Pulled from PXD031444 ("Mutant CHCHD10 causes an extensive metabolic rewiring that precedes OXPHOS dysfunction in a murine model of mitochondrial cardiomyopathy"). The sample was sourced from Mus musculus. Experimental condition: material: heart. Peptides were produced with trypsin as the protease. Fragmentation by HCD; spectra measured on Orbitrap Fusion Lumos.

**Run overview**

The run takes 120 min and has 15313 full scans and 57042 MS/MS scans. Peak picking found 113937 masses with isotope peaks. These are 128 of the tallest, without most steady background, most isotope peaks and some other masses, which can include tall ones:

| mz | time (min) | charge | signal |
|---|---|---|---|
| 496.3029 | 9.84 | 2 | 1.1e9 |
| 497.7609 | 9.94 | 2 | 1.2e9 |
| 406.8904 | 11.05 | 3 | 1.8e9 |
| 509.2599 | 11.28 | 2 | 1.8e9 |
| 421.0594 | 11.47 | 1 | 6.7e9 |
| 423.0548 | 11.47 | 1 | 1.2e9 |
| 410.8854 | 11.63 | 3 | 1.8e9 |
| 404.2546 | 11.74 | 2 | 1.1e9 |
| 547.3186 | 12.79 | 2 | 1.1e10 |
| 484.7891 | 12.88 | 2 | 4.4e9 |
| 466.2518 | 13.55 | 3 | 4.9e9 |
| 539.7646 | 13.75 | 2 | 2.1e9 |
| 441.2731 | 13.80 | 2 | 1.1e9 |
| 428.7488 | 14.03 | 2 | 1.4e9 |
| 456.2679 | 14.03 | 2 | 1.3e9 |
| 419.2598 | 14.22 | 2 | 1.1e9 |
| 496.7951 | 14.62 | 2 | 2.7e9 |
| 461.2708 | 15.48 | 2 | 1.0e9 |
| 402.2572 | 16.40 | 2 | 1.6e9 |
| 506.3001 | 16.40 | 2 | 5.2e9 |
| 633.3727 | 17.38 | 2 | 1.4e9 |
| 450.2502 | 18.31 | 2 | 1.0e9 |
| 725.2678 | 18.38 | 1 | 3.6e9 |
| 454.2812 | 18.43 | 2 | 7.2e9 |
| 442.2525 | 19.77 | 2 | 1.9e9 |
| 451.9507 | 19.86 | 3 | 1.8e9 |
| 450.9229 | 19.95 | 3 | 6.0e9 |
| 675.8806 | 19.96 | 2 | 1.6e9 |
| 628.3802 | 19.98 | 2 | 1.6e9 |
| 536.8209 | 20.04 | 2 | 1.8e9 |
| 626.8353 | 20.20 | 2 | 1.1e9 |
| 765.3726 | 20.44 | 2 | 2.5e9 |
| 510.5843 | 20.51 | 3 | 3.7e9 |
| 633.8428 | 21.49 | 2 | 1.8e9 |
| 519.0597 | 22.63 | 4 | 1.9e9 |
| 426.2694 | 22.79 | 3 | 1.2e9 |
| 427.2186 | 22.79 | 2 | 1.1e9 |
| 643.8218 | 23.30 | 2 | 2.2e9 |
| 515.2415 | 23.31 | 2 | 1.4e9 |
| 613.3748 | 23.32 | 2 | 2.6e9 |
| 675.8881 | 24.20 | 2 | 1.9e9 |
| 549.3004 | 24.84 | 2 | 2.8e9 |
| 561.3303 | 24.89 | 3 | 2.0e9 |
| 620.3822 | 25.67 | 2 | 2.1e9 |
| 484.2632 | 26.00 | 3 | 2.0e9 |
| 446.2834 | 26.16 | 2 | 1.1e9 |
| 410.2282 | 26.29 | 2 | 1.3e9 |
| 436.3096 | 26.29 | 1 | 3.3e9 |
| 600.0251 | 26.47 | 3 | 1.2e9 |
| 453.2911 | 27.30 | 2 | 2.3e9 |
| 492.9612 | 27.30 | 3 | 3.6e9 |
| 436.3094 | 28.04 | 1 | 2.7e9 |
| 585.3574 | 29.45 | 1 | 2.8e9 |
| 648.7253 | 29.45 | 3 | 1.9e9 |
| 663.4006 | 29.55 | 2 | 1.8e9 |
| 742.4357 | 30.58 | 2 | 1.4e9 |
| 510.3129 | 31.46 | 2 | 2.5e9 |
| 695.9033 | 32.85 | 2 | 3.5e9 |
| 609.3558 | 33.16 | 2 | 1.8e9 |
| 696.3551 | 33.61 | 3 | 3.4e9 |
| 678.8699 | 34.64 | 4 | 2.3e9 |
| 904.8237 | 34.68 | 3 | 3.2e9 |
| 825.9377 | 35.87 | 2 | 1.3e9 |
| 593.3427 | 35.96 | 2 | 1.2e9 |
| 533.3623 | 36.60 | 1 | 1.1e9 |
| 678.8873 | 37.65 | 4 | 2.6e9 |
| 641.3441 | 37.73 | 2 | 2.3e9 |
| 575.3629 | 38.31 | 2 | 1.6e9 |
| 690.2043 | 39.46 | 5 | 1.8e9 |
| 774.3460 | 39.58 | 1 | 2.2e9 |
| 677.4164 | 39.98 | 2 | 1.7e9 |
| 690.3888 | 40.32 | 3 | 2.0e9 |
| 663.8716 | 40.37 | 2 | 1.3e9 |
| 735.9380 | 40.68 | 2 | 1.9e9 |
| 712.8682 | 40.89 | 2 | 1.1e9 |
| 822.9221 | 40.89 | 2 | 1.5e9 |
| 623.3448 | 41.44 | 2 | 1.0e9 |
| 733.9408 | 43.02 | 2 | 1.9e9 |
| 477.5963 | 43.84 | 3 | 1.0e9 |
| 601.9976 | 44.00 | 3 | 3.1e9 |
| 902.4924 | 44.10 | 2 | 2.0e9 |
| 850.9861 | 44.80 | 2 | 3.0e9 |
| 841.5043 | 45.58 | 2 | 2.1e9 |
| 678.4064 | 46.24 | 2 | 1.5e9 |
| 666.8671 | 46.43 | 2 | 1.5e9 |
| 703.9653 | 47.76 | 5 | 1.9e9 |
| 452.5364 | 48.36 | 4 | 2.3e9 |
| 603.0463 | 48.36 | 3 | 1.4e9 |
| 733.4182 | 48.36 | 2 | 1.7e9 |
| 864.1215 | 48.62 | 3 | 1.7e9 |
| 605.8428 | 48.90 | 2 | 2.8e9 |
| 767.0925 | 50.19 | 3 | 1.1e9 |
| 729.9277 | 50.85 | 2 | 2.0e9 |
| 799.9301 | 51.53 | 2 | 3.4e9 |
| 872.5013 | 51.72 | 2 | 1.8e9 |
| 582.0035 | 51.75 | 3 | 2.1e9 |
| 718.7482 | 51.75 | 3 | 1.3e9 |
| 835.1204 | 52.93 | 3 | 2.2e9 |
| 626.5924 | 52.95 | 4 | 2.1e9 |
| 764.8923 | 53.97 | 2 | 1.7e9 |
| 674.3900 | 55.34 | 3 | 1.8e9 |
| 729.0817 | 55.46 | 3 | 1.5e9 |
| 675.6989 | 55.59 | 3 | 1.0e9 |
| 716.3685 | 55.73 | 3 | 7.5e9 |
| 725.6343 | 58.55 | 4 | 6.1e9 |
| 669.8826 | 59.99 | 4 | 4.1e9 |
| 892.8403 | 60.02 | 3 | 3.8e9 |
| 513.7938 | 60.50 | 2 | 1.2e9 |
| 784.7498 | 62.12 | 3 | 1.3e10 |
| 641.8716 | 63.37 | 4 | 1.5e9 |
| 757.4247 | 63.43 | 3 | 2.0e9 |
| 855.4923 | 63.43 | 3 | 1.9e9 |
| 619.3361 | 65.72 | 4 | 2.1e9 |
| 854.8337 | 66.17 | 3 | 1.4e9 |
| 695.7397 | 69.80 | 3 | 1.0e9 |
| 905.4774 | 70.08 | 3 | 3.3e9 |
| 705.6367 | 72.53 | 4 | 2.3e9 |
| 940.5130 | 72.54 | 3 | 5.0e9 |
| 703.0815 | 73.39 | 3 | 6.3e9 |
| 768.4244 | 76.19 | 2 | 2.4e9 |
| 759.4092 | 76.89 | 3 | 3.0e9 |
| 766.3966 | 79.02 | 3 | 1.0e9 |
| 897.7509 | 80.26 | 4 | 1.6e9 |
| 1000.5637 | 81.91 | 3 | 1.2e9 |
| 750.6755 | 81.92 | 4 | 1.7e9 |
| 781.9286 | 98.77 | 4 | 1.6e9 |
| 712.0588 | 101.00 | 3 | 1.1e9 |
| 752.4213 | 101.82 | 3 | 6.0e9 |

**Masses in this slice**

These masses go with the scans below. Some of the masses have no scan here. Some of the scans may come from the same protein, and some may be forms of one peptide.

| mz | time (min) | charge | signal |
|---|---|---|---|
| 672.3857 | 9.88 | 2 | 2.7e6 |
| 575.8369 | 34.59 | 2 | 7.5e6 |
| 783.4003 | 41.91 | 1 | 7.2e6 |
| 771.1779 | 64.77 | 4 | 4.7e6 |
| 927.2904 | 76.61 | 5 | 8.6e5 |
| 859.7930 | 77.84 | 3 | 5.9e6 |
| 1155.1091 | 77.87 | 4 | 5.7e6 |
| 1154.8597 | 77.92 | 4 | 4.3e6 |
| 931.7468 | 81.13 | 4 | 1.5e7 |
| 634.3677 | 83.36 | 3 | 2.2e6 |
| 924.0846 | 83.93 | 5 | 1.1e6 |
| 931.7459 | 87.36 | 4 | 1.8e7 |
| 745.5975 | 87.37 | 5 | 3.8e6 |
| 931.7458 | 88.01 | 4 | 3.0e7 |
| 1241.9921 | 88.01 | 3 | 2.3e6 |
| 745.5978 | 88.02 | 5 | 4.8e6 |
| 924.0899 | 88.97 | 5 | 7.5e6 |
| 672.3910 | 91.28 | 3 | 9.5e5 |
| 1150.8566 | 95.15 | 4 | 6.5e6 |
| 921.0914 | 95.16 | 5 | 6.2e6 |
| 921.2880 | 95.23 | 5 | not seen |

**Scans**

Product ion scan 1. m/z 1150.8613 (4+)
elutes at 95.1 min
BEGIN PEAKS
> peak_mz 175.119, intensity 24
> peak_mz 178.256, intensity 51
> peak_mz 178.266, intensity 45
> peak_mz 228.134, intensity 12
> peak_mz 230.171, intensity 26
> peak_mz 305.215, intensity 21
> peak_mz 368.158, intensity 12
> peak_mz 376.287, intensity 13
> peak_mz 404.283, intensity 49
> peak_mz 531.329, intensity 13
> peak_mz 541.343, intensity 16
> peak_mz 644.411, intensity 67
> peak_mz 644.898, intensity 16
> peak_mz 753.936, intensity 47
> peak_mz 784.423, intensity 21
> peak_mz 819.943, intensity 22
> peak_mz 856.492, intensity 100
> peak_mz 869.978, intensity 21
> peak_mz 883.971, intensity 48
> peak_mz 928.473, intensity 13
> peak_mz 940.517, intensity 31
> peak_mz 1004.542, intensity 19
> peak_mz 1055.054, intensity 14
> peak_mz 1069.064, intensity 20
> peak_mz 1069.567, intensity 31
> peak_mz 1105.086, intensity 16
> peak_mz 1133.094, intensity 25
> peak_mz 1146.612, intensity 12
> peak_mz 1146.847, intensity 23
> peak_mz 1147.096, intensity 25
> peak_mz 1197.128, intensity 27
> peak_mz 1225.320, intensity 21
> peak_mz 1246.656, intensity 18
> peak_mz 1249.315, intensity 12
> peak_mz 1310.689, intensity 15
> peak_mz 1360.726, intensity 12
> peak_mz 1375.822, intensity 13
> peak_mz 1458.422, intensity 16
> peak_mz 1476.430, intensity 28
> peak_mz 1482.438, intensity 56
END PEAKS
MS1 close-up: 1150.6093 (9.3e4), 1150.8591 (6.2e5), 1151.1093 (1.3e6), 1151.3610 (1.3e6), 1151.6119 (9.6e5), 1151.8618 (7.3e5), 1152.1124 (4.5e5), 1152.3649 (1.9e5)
Matches:
#1 [+304.2071]-VHEEEIRELQAQLQEQQVQVEMDMSK[+304.2071]PDLTAALR 99%
Matched peaks:
| m/z | ion |
|---|---|
| 856.492 | y8 |
| 644.411 | y6 |
| 404.283 | b1 |
| 883.971 | b12++ |
| 753.936 | y11++ |
| 940.517 | b13++ |
| 1069.567 | b15++ isotope |
| 1197.128 | b17++ |
| 1133.094 | b16++ |
| 175.119 | y1 |
| 819.943 | b11++ |
| 784.423 | b10++ |
| 305.215 | tag ion |
| 1069.064 | b15++ |
| 1004.542 | b14++ |
| 1246.656 | b18++ |
| 644.898 | y9++ |
| 541.343 | b2 |
| 1310.689 | b19++ |
| 1055.054 | y16++ |
| 928.473 | b5 |
| 376.287 | a1 |
| 1375.822 | y10 |
| 531.329 | y5 |
| 228.134 | int. QV |

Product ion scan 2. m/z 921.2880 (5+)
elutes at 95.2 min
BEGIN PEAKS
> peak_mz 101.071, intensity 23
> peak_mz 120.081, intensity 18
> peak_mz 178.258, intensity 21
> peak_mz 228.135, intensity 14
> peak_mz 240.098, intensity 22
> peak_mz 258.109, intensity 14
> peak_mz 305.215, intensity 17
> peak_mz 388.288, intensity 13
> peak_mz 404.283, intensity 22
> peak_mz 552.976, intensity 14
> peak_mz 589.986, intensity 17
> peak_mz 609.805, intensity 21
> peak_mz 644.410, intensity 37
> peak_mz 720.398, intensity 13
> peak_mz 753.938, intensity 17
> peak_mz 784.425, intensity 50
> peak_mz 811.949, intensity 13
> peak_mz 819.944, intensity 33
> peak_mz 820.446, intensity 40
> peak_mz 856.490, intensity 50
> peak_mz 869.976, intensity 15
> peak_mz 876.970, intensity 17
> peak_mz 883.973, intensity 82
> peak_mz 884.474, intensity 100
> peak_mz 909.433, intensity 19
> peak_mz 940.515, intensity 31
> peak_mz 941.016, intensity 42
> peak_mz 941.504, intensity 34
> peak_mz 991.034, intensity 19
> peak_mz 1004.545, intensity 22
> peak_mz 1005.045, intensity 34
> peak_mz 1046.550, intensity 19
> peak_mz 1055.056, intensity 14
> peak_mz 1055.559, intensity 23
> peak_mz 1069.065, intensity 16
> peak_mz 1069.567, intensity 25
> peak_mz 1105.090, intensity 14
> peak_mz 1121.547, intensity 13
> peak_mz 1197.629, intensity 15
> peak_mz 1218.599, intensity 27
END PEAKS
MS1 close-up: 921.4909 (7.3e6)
Matches:
#1 [+304.2071]-VHEEEIRELQAQLQEQQVQVEMDMSK[+304.2071]PDLTAALR via the M+2 peak 75%
#2 [+304.2071]-VHEEEIRELQAQLQEQQ[+0.9840]VQVEMDMSK[+304.2071]PDLTAALR via the M+1 peak 5%
Deamidation and a 13C precursor both add about 1 Da.
Matched peaks (first sequence):
| m/z | ion |
|---|---|
| 884.474 | b12++ isotope |
| 883.973 | b12++ |
| 856.490 | y8 |
| 784.425 | b10++ |
| 941.016 | b13++ isotope |
| 820.446 | b11++ isotope |
| 644.410 | y6 |
| 1005.045 | b14++ isotope |
| 819.944 | b11++ |
| 940.515 | b13++ |
| 1069.567 | b15++ isotope |
| 101.071 | imm(Q) |
| 1055.559 | y16++ isotope |
| 1004.545 | b14++ |
| 404.283 | b1 |
| 240.098 | int. QE-H2O |
| 991.034 | y15++ |
| 1046.550 | y16-NH3++ |
| 876.970 | y13++ |
| 753.938 | y11++ |
| 305.215 | tag ion |
| 1069.065 | b15++ |
| 1055.056 | y16++ |
| 258.109 | int. QE |
| 228.135 | int. QV |
| 720.398 | b9++ |

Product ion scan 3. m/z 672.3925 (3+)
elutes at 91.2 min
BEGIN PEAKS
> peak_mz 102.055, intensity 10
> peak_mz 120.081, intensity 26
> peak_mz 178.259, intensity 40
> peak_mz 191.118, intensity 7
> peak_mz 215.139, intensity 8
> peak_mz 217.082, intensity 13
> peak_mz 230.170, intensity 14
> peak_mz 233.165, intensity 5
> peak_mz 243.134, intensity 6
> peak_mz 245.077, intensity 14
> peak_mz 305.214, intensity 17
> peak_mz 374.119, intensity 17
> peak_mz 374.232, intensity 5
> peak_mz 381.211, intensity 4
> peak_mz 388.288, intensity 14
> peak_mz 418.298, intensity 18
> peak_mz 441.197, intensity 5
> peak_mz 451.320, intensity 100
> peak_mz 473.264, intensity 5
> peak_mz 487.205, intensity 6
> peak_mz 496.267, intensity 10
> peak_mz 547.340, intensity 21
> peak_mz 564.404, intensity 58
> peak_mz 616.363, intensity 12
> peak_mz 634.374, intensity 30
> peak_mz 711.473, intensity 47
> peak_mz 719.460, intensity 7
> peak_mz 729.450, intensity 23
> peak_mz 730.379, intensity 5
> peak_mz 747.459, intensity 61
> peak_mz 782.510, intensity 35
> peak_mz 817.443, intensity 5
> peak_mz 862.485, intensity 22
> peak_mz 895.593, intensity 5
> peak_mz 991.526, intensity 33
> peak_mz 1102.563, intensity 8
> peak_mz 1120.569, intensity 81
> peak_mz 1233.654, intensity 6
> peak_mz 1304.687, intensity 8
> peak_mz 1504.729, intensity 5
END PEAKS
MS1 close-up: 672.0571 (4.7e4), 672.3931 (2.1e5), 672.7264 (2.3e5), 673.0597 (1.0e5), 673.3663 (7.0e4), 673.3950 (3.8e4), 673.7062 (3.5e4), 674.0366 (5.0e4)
Matches:
#1 [+304.2071]-IESLN[+0.9840]EEIAFLK[+304.2071] 99%
Matched peaks:
| m/z | ion |
|---|---|
| 451.320 | y1 |
| 1120.569 | b7 |
| 747.459 | b4 |
| 564.404 | y2 |
| 711.473 | y3 |
| 782.510 | y4 |
| 991.526 | b6 |
| 634.374 | b3 |
| 120.081 | imm(F) |
| 729.450 | b4-H2O |
| 862.485 | b5 |
| 547.340 | b2 |
| 418.298 | b1 |
| 305.214 | tag ion |
| 374.119 | int. N[+0.9840]EE |
| 245.077 | int. N[+0.9840]E |
| 217.082 | int. ES |
| 616.363 | b3-H2O |
| 102.055 | imm(E) |
| 1304.687 | b9 |
| 1102.563 | b7-H2O |
| 215.139 | int. EI-CO |
| 719.460 | a4 |
| 243.134 | int. EI |
| 1233.654 | b8 |
| 487.205 | int. LN[+0.9840]EE |
| 895.593 | y5 |

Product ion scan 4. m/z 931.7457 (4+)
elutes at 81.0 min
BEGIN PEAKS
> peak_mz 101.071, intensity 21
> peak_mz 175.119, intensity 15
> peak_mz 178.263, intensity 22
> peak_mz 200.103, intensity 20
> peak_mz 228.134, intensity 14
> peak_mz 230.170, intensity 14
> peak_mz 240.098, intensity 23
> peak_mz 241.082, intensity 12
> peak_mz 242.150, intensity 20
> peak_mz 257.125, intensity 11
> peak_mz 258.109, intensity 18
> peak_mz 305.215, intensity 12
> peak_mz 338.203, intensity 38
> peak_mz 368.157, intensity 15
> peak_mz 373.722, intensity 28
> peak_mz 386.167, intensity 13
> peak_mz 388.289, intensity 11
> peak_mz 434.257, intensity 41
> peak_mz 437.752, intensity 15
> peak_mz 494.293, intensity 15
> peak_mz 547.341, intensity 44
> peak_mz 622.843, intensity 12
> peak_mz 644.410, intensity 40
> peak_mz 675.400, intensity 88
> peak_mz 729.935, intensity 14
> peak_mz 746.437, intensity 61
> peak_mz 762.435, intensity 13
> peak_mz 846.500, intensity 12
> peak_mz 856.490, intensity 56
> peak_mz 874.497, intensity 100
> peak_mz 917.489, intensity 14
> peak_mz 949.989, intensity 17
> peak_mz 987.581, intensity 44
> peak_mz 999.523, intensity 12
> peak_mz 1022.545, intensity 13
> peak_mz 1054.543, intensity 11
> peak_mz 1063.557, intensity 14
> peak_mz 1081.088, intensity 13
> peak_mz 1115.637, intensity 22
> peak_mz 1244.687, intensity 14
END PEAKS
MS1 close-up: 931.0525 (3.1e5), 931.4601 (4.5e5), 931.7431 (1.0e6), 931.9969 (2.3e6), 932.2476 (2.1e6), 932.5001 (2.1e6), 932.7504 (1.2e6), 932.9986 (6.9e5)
Matches:
#1 [+304.2071]-ELQAQLQEQQVQVEMDM[+15.9949]SK[+304.2071]PDLTAALR 45%
#2 [+304.2071]-ELQAQLQEQQVQVEM[+15.9949]DMSK[+304.2071]PDLTAALR 40%
Too few site-determining ions to place the modification firmly.
Matched peaks (first sequence):
| m/z | ion |
|---|---|
| 874.497 | b5 |
| 675.400 | b3 |
| 746.437 | b4 |
| 856.490 | y8 |
| 547.341 | b2 |
| 987.581 | b6 |
| 434.257 | b1 |
| 644.410 | y6 |
| 240.098 | int. QE-H2O |
| 1115.637 | b7 |
| 101.071 | imm(Q) |
| 242.150 | int. LQ |
| 200.103 | int. QA |
| 258.109 | int. QE |
| 368.157 | int. QEQ-H2O |
| 175.119 | y1 |
| 228.134 | int. QV |
| 1244.687 | b8 |
| 386.167 | int. QEQ |
| 305.215 | tag ion |
| 846.500 | a5 |
| 1054.543 | y16-NH3++ |
| 257.125 | int. QQ |

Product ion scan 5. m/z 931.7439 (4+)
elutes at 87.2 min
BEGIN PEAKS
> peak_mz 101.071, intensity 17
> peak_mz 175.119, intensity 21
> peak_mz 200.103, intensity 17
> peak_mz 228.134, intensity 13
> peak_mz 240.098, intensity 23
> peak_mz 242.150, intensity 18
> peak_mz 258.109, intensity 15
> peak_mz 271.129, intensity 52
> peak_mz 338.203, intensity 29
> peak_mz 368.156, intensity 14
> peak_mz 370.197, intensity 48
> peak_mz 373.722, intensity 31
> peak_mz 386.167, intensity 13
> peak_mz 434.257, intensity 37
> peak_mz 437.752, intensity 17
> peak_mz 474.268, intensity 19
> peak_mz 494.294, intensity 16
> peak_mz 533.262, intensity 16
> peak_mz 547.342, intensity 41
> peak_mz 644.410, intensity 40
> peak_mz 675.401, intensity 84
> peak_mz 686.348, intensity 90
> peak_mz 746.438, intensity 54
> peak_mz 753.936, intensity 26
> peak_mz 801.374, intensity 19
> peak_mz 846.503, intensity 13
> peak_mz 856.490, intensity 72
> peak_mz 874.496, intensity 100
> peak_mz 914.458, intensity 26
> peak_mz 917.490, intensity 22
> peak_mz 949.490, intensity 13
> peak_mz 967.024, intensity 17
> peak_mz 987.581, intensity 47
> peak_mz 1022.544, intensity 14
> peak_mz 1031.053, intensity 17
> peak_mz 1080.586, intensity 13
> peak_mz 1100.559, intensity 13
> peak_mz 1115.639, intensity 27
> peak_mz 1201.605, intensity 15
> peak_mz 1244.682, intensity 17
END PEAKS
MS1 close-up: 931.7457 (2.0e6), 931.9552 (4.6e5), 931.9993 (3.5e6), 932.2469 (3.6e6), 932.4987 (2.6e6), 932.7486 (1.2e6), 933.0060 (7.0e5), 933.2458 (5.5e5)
Against scan 1, the neutral mass is about 876.47 Da lighter. The peaks in common include that scan's y1, y6, y8 and y11++.
Matches:
#1 [+304.2071]-ELQAQLQEQQVQVEM[+15.9949]DMSK[+304.2071]PDLTAALR 90%
#2 [+304.2071]-ELQAQLQEQQVQVEMDM[+15.9949]SK[+304.2071]PDLTAALR 5%
Too few site-determining ions to place the modification firmly.
Matched peaks (first sequence):
| m/z | ion |
|---|---|
| 874.496 | b5 |
| 675.401 | b3 |
| 856.490 | y8 |
| 746.438 | b4 |
| 987.581 | b6 |
| 547.342 | b2 |
| 644.410 | y6 |
| 434.257 | b1 |
| 1115.639 | b7 |
| 753.936 | y11++ |
| 240.098 | int. QE-H2O |
| 917.490 | y14-CH4SO++ |
| 175.119 | y1 |
| 242.150 | int. LQ |
| 101.071 | imm(Q) |
| 200.103 | int. QA |
| 1244.682 | b8 |
| 258.109 | int. QE |
| 368.156 | int. QEQ-H2O |
| 949.490 | y14++ |
| 386.167 | int. QEQ |
| 228.134 | int. QV |
| 846.503 | a5 |

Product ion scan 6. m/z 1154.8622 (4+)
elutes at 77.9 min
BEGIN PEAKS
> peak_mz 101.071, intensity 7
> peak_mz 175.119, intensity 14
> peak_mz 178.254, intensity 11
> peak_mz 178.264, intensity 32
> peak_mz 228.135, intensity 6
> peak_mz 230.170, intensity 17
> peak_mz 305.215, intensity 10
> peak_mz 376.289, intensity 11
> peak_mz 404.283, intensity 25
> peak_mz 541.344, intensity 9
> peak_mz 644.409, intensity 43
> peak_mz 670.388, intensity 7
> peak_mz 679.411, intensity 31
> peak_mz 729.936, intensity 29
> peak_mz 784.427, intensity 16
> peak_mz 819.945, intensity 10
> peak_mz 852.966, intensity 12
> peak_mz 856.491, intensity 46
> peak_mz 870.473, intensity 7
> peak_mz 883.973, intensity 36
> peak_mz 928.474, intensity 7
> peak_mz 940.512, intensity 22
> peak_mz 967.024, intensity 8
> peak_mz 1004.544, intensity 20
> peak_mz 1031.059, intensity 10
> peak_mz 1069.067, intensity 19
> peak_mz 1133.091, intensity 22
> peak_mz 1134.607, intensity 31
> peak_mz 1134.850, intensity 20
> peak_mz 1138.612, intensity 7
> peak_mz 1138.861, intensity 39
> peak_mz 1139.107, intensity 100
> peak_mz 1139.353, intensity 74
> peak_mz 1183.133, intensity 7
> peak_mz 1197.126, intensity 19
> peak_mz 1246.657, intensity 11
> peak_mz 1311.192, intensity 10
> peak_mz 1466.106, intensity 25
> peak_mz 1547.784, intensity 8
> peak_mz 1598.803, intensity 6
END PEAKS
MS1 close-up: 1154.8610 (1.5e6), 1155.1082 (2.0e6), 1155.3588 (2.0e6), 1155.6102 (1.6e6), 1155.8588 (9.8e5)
Compared with scan 1, this peptide measures about 16.00 Da heavier. Shared peaks include scan 1's b14++, b15++, b16++, b17++, b18++, y1, y6 and y8.
Matches:
#1 [+304.2071]-VHEEEIRELQAQLQEQQVQVEMDM[+15.9949]SK[+304.2071]PDLTAALR 80%
#2 [+304.2071]-VHEEEIRELQAQLQEQQVQVEM[+15.9949]DMSK[+304.2071]PDLTAALR 15%
Too few site-determining ions to place the modification firmly.
Matched peaks (first sequence):
| m/z | ion |
|---|---|
| 1139.107 | precursor-CH4SO++++ isotope |
| 1139.353 | precursor-CH4SO++++ 2nd isotope |
| 856.491 | y8 |
| 644.409 | y6 |
| 1138.861 | precursor-CH4SO++++ |
| 883.973 | b12++ |
| 679.411 | y10-H2O++ |
| 404.283 | b1 |
| 940.512 | b13++ |
| 1133.091 | b16++ |
| 1004.544 | b14++ |
| 1197.126 | b17++ |
| 1069.067 | b15++ |
| 784.427 | b10++ |
| 175.119 | y1 |
| 376.289 | a1 |
| 1246.657 | b18++ |
| 305.215 | tag ion |
| 819.945 | b11++ |
| 541.344 | b2 |
| 1547.784 | b23++ |
| 928.474 | b5 |
| 670.388 | b3 |
| 101.071 | imm(Q) |
| 228.135 | int. QV |

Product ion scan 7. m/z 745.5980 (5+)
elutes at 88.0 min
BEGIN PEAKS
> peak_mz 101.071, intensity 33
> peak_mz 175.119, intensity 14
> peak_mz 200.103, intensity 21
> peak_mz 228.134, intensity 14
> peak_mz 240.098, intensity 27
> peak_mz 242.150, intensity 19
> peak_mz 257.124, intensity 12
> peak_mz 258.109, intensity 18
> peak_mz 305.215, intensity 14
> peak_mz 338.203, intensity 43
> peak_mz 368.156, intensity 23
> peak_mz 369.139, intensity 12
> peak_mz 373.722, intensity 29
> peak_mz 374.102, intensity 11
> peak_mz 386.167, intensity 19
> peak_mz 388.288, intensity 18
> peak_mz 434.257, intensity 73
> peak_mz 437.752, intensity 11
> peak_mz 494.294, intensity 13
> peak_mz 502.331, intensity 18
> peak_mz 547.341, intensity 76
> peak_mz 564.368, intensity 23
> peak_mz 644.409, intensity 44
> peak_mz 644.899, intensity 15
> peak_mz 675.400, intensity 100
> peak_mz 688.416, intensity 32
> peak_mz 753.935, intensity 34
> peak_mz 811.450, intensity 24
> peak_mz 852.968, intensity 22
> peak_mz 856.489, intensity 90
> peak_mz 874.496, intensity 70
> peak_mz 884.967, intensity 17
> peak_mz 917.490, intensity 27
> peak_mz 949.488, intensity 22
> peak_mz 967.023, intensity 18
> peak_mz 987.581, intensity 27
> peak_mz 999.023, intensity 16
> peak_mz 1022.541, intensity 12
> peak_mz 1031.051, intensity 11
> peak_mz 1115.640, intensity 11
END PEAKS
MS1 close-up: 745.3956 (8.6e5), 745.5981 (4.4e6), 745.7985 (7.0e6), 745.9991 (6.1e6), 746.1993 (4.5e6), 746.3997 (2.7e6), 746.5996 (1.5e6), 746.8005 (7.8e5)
The same neutral mass as scan 5, in a different charge state. Shared peaks include scan 5's b5, b6, b7, y1, y6, y8, y11++ and y14++.
Matches:
#1 [+304.2071]-ELQAQLQEQQVQVEM[+15.9949]DMSK[+304.2071]PDLTAALR 98%
Matched peaks:
| m/z | ion |
|---|---|
| 675.400 | b3 |
| 856.489 | y8 |
| 547.341 | b2 |
| 434.257 | b1 |
| 874.496 | b5 |
| 644.409 | y6 |
| 753.935 | y11++ |
| 101.071 | imm(Q) |
| 688.416 | y10++ |
| 240.098 | int. QE-H2O |
| 987.581 | b6 |
| 917.490 | y14-CH4SO++ |
| 811.450 | y12++ |
| 368.156 | int. QEQ-H2O |
| 949.488 | y14++ |
| 852.968 | y13-CH4SO++ |
| 200.103 | int. QA |
| 242.150 | int. LQ |
| 386.167 | int. QEQ |
| 258.109 | int. QE |
| 967.023 | y15-CH4SO++ |
| 884.967 | y13++ |
| 999.023 | y15++ |
| 644.899 | y9++ |
| 305.215 | tag ion |
| 175.119 | y1 |
| 228.134 | int. QV |
| 257.124 | int. QQ |
| 1115.640 | b7 |

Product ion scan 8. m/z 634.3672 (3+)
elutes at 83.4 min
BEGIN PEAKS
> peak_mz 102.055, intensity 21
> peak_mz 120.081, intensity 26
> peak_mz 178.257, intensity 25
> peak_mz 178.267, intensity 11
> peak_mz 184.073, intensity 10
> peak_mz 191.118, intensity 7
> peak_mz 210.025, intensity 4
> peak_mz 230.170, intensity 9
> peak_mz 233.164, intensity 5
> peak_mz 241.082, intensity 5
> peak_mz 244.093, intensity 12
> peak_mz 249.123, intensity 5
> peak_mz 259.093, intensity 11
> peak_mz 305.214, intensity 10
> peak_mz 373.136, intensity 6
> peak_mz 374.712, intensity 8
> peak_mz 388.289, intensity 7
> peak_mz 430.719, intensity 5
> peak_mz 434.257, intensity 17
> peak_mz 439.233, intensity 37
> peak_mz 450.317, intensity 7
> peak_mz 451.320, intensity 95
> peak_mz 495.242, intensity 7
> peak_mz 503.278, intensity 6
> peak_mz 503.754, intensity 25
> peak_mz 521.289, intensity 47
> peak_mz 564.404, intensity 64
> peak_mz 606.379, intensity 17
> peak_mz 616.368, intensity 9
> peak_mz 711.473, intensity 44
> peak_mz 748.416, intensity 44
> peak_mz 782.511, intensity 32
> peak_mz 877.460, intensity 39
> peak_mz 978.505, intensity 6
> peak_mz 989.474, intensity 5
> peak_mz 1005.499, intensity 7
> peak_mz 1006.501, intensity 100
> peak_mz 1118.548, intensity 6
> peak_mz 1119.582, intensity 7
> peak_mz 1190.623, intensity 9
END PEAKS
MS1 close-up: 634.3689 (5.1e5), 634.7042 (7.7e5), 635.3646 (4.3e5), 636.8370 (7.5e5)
Relative to scan 3, this peptide measures about 114.08 Da lighter. Recurring here: scan 3's y1, y2, y3 and y4. Moved by the same mass: that scan's b5 to 748.416 (b4 here), b6 to 877.460 (b5 here), b7 to 1006.501 (b6 here), b8 to 1119.582 (b7 here), b9 to 1190.623 (b8 here).
Matches:
#1 [+304.2071]-ESLNEEIAFLK[+304.2071] 99%
Matched peaks:
| m/z | ion |
|---|---|
| 1006.501 | b6 |
| 451.320 | y1 |
| 564.404 | y2 |
| 521.289 | b2 |
| 748.416 | b4 |
| 711.473 | y3 |
| 877.460 | b5 |
| 782.511 | y4 |
| 120.081 | imm(F) |
| 102.055 | imm(E) |
| 606.379 | a3 |
| 434.257 | b1 |
| 244.093 | int. NE |
| 259.093 | int. EE |
| 305.214 | tag ion |
| 616.368 | b3-H2O |
| 1190.623 | b8 |
| 1119.582 | b7 |
| 373.136 | int. NEE |
| 978.505 | a6 |
| 503.278 | b2-H2O |
| 989.474 | b6-NH3 |
| 241.082 | int. EE-H2O |

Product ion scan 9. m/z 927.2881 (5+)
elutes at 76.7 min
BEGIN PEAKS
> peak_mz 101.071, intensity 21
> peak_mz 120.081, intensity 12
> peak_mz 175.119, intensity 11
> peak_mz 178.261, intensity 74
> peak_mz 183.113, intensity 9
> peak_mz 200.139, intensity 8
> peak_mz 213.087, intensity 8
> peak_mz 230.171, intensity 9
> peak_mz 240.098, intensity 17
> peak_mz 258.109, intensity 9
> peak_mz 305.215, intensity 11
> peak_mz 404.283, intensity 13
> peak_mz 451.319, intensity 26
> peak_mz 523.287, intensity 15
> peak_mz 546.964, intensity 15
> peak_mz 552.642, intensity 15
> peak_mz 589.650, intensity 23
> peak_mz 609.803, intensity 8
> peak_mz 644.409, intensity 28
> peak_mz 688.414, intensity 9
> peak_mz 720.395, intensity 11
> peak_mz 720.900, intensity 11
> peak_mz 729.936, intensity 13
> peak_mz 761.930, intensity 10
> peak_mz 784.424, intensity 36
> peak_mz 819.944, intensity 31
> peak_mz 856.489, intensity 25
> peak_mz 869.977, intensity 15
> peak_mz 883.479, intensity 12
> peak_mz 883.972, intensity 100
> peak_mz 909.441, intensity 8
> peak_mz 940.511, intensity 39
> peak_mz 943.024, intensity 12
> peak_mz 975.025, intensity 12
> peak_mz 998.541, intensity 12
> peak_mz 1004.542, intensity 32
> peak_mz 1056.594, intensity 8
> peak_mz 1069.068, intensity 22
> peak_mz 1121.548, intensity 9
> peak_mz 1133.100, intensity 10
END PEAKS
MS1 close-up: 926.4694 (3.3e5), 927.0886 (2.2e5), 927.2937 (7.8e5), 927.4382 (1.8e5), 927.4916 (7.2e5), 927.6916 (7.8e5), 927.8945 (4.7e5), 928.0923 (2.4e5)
Compared with scan 1, the neutral mass is about 31.99 Da heavier. Recurring here: that scan's b12++, b13++, b14++, b15++, b16++, y1, y6 and y8.
Matches:
#1 [+304.2071]-VHEEEIRELQAQLQEQQVQVEM[+15.9949]DM[+15.9949]SK[+304.2071]PDLTAALR 90%
Matched peaks:
| m/z | ion |
|---|---|
| 883.972 | b12++ |
| 940.511 | b13++ |
| 784.424 | b10++ |
| 1004.542 | b14++ |
| 819.944 | b11++ |
| 644.409 | y6 |
| 856.489 | y8 |
| 589.650 | b12+++ |
| 1069.068 | b15++ |
| 101.071 | imm(Q) |
| 240.098 | int. QE-H2O |
| 523.287 | b10+++ |
| 546.964 | b11+++ |
| 404.283 | b1 |
| 729.936 | y11-CH4SO++ |
| 720.900 | b9++ isotope |
| 175.119 | y1 |
| 720.395 | b9++ |
| 305.215 | tag ion |
| 761.930 | y11++ |
| 1133.100 | b16++ |
| 258.109 | int. QE |
| 688.414 | y10++ |
| 213.087 | int. PD |

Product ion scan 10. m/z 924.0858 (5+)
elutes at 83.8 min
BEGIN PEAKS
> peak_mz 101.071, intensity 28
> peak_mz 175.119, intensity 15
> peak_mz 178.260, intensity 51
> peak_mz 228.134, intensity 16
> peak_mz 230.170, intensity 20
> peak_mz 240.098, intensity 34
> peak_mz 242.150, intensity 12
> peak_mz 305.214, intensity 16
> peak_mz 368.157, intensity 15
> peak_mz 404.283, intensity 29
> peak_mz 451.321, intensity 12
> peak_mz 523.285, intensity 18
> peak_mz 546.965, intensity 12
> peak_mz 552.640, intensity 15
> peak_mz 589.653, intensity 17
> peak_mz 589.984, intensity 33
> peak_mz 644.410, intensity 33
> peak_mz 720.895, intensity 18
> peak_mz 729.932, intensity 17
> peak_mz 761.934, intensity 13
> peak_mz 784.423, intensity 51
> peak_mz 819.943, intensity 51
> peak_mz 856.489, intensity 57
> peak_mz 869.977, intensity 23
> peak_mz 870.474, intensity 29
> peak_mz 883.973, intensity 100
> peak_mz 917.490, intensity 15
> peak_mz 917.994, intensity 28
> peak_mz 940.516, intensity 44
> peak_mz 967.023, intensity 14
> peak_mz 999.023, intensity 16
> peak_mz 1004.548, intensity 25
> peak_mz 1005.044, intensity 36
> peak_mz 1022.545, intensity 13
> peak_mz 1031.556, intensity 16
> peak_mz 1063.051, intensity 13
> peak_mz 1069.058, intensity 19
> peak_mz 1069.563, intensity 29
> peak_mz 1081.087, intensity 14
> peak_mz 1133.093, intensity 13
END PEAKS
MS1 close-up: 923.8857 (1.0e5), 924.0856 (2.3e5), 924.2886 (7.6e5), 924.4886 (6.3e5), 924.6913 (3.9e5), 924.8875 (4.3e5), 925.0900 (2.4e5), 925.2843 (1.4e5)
Compared with scan 9, the neutral mass is about 16.01 Da lighter. The peaks in common include that scan's b13++, b14++, b15++, b16++, y1, y6, y8 and y11++.
Matches:
#1 [+304.2071]-VHEEEIRELQAQLQEQQVQVEMDM[+15.9949]SK[+304.2071]PDLTAALR 80%
#2 [+304.2071]-VHEEEIRELQAQLQEQQVQVEM[+15.9949]DMSK[+304.2071]PDLTAALR 10%
Too few site-determining ions to place the modification firmly.
Matched peaks (first sequence):
| m/z | ion |
|---|---|
| 883.973 | b12++ |
| 856.489 | y8 |
| 819.943 | b11++ |
| 784.423 | b10++ |
| 940.516 | b13++ |
| 1005.044 | b14++ isotope |
| 589.984 | b12+++ isotope |
| 644.410 | y6 |
| 404.283 | b1 |
| 1069.563 | b15++ isotope |
| 101.071 | imm(Q) |
| 1004.548 | b14++ |
| 1069.058 | b15++ |
| 523.285 | b10+++ |
| 729.932 | y11-CH4SO++ |
| 589.653 | b12+++ |
| 305.214 | tag ion |
| 999.023 | y15++ |
| 228.134 | int. QV |
| 175.119 | y1 |
| 967.023 | y15-CH4SO++ |
| 1063.051 | y16++ |
| 1133.093 | b16++ |
| 761.934 | y11++ |
| 546.965 | b11+++ |
| 242.150 | int. LQ |

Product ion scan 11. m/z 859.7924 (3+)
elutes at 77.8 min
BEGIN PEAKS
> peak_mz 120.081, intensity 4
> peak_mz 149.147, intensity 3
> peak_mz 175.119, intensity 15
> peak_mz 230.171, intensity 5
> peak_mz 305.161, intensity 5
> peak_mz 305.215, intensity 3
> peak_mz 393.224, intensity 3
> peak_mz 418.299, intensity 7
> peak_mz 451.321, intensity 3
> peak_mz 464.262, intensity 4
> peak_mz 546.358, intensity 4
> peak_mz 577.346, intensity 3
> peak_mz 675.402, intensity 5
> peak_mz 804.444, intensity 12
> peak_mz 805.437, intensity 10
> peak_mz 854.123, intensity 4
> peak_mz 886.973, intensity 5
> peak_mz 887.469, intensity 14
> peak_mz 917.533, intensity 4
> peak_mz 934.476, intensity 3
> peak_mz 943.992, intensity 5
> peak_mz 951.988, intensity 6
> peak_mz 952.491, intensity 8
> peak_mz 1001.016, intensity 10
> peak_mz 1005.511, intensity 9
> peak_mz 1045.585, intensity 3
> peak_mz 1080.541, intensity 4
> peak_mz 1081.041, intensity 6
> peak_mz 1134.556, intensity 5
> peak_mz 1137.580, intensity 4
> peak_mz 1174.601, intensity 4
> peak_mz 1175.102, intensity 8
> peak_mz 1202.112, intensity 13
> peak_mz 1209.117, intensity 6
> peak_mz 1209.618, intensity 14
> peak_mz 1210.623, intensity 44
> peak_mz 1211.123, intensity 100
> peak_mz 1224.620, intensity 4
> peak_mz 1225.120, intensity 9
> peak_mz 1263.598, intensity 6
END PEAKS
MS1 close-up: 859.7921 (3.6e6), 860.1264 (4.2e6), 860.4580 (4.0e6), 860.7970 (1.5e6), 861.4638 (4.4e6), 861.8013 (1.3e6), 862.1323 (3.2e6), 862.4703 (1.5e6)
Matches:
#1 [+304.2071]-LQEEIQLREEAENNLAAFR 99%
Matched peaks:
| m/z | ion |
|---|---|
| 175.119 | y1 |
| 887.469 | y15++ |
| 804.444 | b4 |
| 805.437 | y7 |
| 1001.016 | b14++ |
| 1005.511 | y9 |
| 952.491 | y16++ isotope |
| 418.299 | b1 |
| 1263.598 | y11 |
| 1081.041 | y18++ isotope |
| 951.988 | y16++ |
| 1134.556 | y10 |
| 943.992 | b13++ |
| 675.402 | b3 |
| 305.161 | y2-NH3 |
| 886.973 | b12++ |
| 854.123 | precursor-NH3+++ |
| 917.533 | b5 |
| 1080.541 | y18++ |
| 120.081 | imm(F) |
| 546.358 | b2 |
| 464.262 | y4 |
| 934.476 | y8 |
| 305.215 | tag ion |
| 1045.585 | b6 |
| 393.224 | y3 |
| 577.346 | y5 |

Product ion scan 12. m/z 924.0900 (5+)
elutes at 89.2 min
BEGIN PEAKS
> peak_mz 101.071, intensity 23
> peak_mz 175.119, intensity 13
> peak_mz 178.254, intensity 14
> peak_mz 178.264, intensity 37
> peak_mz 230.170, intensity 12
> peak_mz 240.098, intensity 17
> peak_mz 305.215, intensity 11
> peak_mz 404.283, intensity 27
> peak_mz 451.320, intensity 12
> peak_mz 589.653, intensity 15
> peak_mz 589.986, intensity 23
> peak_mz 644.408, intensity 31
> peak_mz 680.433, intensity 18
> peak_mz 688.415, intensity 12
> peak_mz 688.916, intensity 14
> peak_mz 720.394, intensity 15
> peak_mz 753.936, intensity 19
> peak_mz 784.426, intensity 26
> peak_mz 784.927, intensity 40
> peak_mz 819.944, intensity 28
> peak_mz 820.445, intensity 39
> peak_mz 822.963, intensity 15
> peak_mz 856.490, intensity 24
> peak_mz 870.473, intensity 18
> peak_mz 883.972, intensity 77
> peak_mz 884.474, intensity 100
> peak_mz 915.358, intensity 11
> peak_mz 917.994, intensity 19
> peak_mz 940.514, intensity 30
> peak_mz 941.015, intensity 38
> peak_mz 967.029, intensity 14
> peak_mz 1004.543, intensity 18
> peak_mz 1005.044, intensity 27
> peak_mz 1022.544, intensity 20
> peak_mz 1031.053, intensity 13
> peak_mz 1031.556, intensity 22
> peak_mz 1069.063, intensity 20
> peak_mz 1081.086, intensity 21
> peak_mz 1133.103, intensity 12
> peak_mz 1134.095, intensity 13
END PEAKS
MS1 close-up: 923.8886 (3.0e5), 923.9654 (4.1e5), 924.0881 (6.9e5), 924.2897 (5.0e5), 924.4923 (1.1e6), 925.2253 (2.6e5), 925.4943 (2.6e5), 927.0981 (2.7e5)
Against scan 9, the neutral mass is about 15.99 Da lighter. The peaks in common include scan 9's b13++, b14++, b15++, b16++, y1, y6, y8 and y10++. Moved by the same mass, divided by the ion's charge: scan 9's y11++ to 753.936.
Matches:
#1 [+304.2071]-VHEEEIRELQAQLQEQQVQVEM[+15.9949]DMSK[+304.2071]PDLTAALR 80%
#2 [+304.2071]-VHEEEIRELQAQLQEQQVQVEMDM[+15.9949]SK[+304.2071]PDLTAALR 10%
Too few site-determining ions to place the modification firmly.
Matched peaks (first sequence):
| m/z | ion |
|---|---|
| 884.474 | b12++ isotope |
| 883.972 | b12++ |
| 784.927 | b10++ isotope |
| 820.445 | b11++ isotope |
| 941.015 | b13++ isotope |
| 644.408 | y6 |
| 940.514 | b13++ |
| 819.944 | b11++ |
| 1005.044 | b14++ isotope |
| 404.283 | b1 |
| 784.426 | b10++ |
| 856.490 | y8 |
| 101.071 | imm(Q) |
| 589.986 | b12+++ isotope |
| 1069.063 | b15++ |
| 753.936 | y11++ |
| 1004.543 | b14++ |
| 720.394 | b9++ |
| 589.653 | b12+++ |
| 688.916 | y10++ isotope |
| 175.119 | y1 |
| 1133.103 | b16++ |
| 688.415 | y10++ |
| 305.215 | tag ion |

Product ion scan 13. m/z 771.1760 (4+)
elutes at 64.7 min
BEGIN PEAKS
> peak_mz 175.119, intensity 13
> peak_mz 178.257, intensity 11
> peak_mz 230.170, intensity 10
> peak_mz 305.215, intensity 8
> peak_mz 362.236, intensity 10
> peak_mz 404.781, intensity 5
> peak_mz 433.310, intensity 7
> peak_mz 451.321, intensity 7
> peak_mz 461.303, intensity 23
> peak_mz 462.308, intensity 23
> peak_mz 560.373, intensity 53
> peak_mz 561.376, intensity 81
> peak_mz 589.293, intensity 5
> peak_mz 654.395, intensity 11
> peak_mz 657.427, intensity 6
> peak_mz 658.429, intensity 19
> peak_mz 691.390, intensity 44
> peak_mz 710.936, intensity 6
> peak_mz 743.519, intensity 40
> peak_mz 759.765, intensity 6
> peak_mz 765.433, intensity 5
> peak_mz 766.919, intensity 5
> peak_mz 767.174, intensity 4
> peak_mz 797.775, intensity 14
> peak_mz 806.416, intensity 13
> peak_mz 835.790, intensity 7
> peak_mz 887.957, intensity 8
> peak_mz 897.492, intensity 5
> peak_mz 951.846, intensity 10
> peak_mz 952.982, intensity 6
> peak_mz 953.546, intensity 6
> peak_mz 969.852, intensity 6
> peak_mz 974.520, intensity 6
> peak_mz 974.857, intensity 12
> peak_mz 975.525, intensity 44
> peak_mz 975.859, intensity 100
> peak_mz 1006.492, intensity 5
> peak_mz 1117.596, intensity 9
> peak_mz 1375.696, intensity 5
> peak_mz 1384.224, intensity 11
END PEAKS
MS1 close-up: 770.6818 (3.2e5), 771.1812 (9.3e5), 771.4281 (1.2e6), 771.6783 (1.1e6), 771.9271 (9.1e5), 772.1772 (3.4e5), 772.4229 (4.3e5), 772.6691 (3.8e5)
Matches:
#1 [+304.2071]-AK[+304.2071]LQEEIQLREEAEN[+0.9840]NLAAFR 90%
Matched peaks:
| m/z | ion |
|---|---|
| 691.390 | y6 |
| 797.775 | b15+++ |
| 175.119 | y1 |
| 806.416 | y7 |
| 654.395 | b6++ |
| 887.957 | y15++ |
| 305.215 | tag ion |
| 835.790 | b16+++ |
| 710.936 | b7++ |
| 766.919 | precursor-NH3++++ |
| 1006.492 | y9 |
| 404.781 | b2++ |
| 767.174 | precursor-NH3++++ isotope |

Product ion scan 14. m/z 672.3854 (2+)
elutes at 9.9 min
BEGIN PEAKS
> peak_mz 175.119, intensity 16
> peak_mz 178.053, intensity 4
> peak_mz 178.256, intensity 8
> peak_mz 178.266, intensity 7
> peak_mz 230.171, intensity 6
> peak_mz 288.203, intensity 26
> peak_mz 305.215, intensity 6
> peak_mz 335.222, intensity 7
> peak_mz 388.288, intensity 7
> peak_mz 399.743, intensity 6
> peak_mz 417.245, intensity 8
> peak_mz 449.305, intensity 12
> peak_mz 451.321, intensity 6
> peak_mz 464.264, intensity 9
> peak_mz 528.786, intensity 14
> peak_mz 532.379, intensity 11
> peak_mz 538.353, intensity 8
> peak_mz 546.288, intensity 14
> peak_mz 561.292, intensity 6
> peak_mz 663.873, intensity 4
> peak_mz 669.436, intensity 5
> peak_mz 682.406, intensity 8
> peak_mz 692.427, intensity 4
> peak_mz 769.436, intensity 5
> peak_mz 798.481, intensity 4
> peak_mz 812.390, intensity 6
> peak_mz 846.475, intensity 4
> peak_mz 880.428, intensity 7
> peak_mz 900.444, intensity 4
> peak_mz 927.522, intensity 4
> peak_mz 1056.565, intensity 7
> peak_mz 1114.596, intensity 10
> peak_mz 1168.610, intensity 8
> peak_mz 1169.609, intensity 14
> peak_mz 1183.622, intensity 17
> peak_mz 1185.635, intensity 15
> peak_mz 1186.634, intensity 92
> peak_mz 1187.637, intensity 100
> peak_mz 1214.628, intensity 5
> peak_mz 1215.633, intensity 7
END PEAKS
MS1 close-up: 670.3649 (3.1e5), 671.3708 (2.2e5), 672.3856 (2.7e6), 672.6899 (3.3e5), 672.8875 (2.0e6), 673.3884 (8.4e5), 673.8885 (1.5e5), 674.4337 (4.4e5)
Matches:
#1 [+304.2071]-KVHEEEIR 60%
#2 K[+304.2071]VHEEEIR 25%
Too few site-determining ions to place the modification firmly.
Matched peaks (first sequence):
| m/z | ion |
|---|---|
| 288.203 | y2 |
| 175.119 | y1 |
| 546.288 | y4 |
| 528.786 | b6++ |
| 532.379 | b2 |
| 464.264 | b5++ |
| 417.245 | y3 |
| 1056.565 | b6 |
| 399.743 | b4++ |
| 305.215 | tag ion |
| 812.390 | y6 |
| 669.436 | b3 |
| 663.873 | precursor-NH3++ |
| 798.481 | b4 |
| 927.522 | b5 |

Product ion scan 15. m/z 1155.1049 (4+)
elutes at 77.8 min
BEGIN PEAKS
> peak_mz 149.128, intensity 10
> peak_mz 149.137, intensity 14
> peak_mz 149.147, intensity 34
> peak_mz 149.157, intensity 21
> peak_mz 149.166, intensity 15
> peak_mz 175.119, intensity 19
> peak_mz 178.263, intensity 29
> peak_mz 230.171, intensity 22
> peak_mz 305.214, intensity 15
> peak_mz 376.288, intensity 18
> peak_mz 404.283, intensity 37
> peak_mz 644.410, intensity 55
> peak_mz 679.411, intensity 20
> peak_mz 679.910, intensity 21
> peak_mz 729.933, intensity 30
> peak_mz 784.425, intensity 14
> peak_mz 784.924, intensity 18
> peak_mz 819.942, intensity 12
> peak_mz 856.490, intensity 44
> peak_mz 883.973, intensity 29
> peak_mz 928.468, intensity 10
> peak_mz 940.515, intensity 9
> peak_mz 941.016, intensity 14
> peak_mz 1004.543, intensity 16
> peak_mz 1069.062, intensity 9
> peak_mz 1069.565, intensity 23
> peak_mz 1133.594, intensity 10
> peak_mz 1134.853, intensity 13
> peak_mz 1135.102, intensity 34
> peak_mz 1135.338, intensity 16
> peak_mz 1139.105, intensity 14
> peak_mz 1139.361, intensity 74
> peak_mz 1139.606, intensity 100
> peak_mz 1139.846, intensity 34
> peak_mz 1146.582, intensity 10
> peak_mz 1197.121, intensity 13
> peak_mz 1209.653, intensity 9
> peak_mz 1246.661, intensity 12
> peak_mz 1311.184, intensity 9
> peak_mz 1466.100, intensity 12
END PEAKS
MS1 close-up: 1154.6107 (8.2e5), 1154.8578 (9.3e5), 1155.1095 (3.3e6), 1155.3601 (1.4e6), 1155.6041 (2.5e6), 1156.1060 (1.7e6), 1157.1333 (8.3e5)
Matches:
#1 [+304.2071]-VHEEEIRELQAQLQEQQVQVEMDM[+15.9949]SK[+304.2071]PDLTAALR via the M+1 peak 40%
#2 [+304.2071]-VHEEEIRELQAQLQEQQVQ[+0.9840]VEM[+15.9949]DMSK[+304.2071]PDLTAALR 25%
#3 [+304.2071]-VHEEEIRELQAQLQEQQVQ[+0.9840]VEMDM[+15.9949]SK[+304.2071]PDLTAALR 25%
Matched peaks (first sequence):
| m/z | ion |
|---|---|
| 644.410 | y6 |
| 856.490 | y8 |
| 404.283 | b1 |
| 883.973 | b12++ |
| 1069.565 | b15++ isotope |
| 679.910 | y10-H2O++ isotope |
| 679.411 | y10-H2O++ |
| 175.119 | y1 |
| 376.288 | a1 |
| 784.924 | b10++ isotope |
| 1004.543 | b14++ |
| 305.214 | tag ion |
| 941.016 | b13++ isotope |
| 784.425 | b10++ |
| 1197.121 | b17++ |
| 819.942 | b11++ |
| 1246.661 | b18++ |
| 928.468 | b5 |
| 940.515 | b13++ |
| 1069.062 | b15++ |

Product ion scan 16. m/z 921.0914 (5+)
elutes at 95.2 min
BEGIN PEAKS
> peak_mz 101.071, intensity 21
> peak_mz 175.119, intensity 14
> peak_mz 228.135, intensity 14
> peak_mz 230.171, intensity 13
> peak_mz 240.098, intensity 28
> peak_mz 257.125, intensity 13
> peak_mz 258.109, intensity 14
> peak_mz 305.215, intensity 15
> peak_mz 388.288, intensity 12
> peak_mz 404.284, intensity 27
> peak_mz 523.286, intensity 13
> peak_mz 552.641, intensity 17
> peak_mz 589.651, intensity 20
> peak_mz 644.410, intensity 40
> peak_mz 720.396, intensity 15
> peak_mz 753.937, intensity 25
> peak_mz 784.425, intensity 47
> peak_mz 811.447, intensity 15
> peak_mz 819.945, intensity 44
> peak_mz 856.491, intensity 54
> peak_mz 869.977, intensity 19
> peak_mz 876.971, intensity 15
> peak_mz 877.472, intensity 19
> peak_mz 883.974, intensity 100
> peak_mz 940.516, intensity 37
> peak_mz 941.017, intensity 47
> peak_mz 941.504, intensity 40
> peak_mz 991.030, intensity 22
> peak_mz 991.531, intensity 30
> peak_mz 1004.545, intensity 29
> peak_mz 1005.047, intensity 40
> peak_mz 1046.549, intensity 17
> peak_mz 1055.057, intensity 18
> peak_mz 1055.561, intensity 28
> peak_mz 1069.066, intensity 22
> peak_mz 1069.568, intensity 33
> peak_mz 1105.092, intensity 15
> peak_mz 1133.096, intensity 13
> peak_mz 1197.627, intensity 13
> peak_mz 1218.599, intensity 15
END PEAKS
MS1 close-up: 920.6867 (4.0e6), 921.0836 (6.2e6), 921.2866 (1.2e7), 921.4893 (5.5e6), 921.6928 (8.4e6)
Matches:
#1 [+304.2071]-VHEEEIRELQAQLQEQQVQVEMDMSK[+304.2071]PDLTAALR via the M+1 peak 95%
Matched peaks:
| m/z | ion |
|---|---|
| 883.974 | b12++ |
| 856.491 | y8 |
| 941.017 | b13++ isotope |
| 784.425 | b10++ |
| 819.945 | b11++ |
| 644.410 | y6 |
| 1005.047 | b14++ isotope |
| 940.516 | b13++ |
| 1069.568 | b15++ isotope |
| 991.531 | y15++ isotope |
| 1004.545 | b14++ |
| 240.098 | int. QE-H2O |
| 1055.561 | y16++ isotope |
| 404.284 | b1 |
| 753.937 | y11++ |
| 1069.066 | b15++ |
| 991.030 | y15++ |
| 101.071 | imm(Q) |
| 589.651 | b12+++ |
| 877.472 | y13++ isotope |
| 1055.057 | y16++ |
| 1046.549 | y16-NH3++ |
| 720.396 | b9++ |
| 305.215 | tag ion |
| 811.447 | y12++ |
| 876.971 | y13++ |
| 228.135 | int. QV |
| 258.109 | int. QE |
| 175.119 | y1 |
| 1133.096 | b16++ |
| 257.125 | int. QQ |
| 523.286 | b10+++ |

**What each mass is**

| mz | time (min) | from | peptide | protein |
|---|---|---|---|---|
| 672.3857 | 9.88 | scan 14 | [+304.2071]-KVHEEEIR (site uncertain) | Des |
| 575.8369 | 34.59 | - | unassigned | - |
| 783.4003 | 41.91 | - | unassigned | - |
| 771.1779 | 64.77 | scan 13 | [+304.2071]-AK[+304.2071]LQEEIQLREEAEN[+0.9840]NLAAFR | Des |
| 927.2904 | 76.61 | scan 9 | [+304.2071]-VHEEEIRELQAQLQEQQVQVEM[+15.9949]DM[+15.9949]SK[+304.2071]PDLTAALR | Des |
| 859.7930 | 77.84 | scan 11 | [+304.2071]-LQEEIQLREEAENNLAAFR | Des |
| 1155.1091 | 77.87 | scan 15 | [+304.2071]-VHEEEIRELQAQLQEQQVQVEMDM[+15.9949]SK[+304.2071]PDLTAALR via the M+1 peak (modification uncertain) | Des |
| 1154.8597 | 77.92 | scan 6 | [+304.2071]-VHEEEIRELQAQLQEQQVQVEMDM[+15.9949]SK[+304.2071]PDLTAALR (site uncertain) | Des |
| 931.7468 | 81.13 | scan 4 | [+304.2071]-ELQAQLQEQQVQVEMDM[+15.9949]SK[+304.2071]PDLTAALR (site uncertain) | Des |
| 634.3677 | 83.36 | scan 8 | [+304.2071]-ESLNEEIAFLK[+304.2071] | Des |
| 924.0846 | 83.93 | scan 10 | [+304.2071]-VHEEEIRELQAQLQEQQVQVEMDM[+15.9949]SK[+304.2071]PDLTAALR (site uncertain) | Des |
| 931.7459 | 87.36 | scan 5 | [+304.2071]-ELQAQLQEQQVQVEM[+15.9949]DMSK[+304.2071]PDLTAALR (site uncertain) | Des |
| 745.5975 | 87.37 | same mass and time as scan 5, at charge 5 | [+304.2071]-ELQAQLQEQQVQVEM[+15.9949]DMSK[+304.2071]PDLTAALR (site uncertain) | Des |
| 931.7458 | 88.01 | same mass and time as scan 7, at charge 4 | [+304.2071]-ELQAQLQEQQVQVEM[+15.9949]DMSK[+304.2071]PDLTAALR | Des |
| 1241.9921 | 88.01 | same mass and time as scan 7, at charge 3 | [+304.2071]-ELQAQLQEQQVQVEM[+15.9949]DMSK[+304.2071]PDLTAALR | Des |
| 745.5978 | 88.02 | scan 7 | [+304.2071]-ELQAQLQEQQVQVEM[+15.9949]DMSK[+304.2071]PDLTAALR | Des |
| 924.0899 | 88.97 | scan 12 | [+304.2071]-VHEEEIRELQAQLQEQQVQVEM[+15.9949]DMSK[+304.2071]PDLTAALR (site uncertain) | Des |
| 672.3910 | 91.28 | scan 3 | [+304.2071]-IESLN[+0.9840]EEIAFLK[+304.2071] | Des |
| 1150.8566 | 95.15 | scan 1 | [+304.2071]-VHEEEIRELQAQLQEQQVQVEMDMSK[+304.2071]PDLTAALR | Des |
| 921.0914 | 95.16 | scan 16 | [+304.2071]-VHEEEIRELQAQLQEQQVQVEMDMSK[+304.2071]PDLTAALR via the M+1 peak | Des |
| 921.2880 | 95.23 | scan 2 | [+304.2071]-VHEEEIRELQAQLQEQQVQVEMDMSK[+304.2071]PDLTAALR via the M+2 peak (uncertain) | Des, if the peptide is right |

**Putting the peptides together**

- Scans 1, 3, 4, 5, 6, 7, 8, 9, 10, 11, 12, 13, 14, 15 and 16: 7 peptides of Desmin (Des, P31001). These scans cover residues 191-211 and 228-274 of its 469 residues. Scan 2 may belong here too.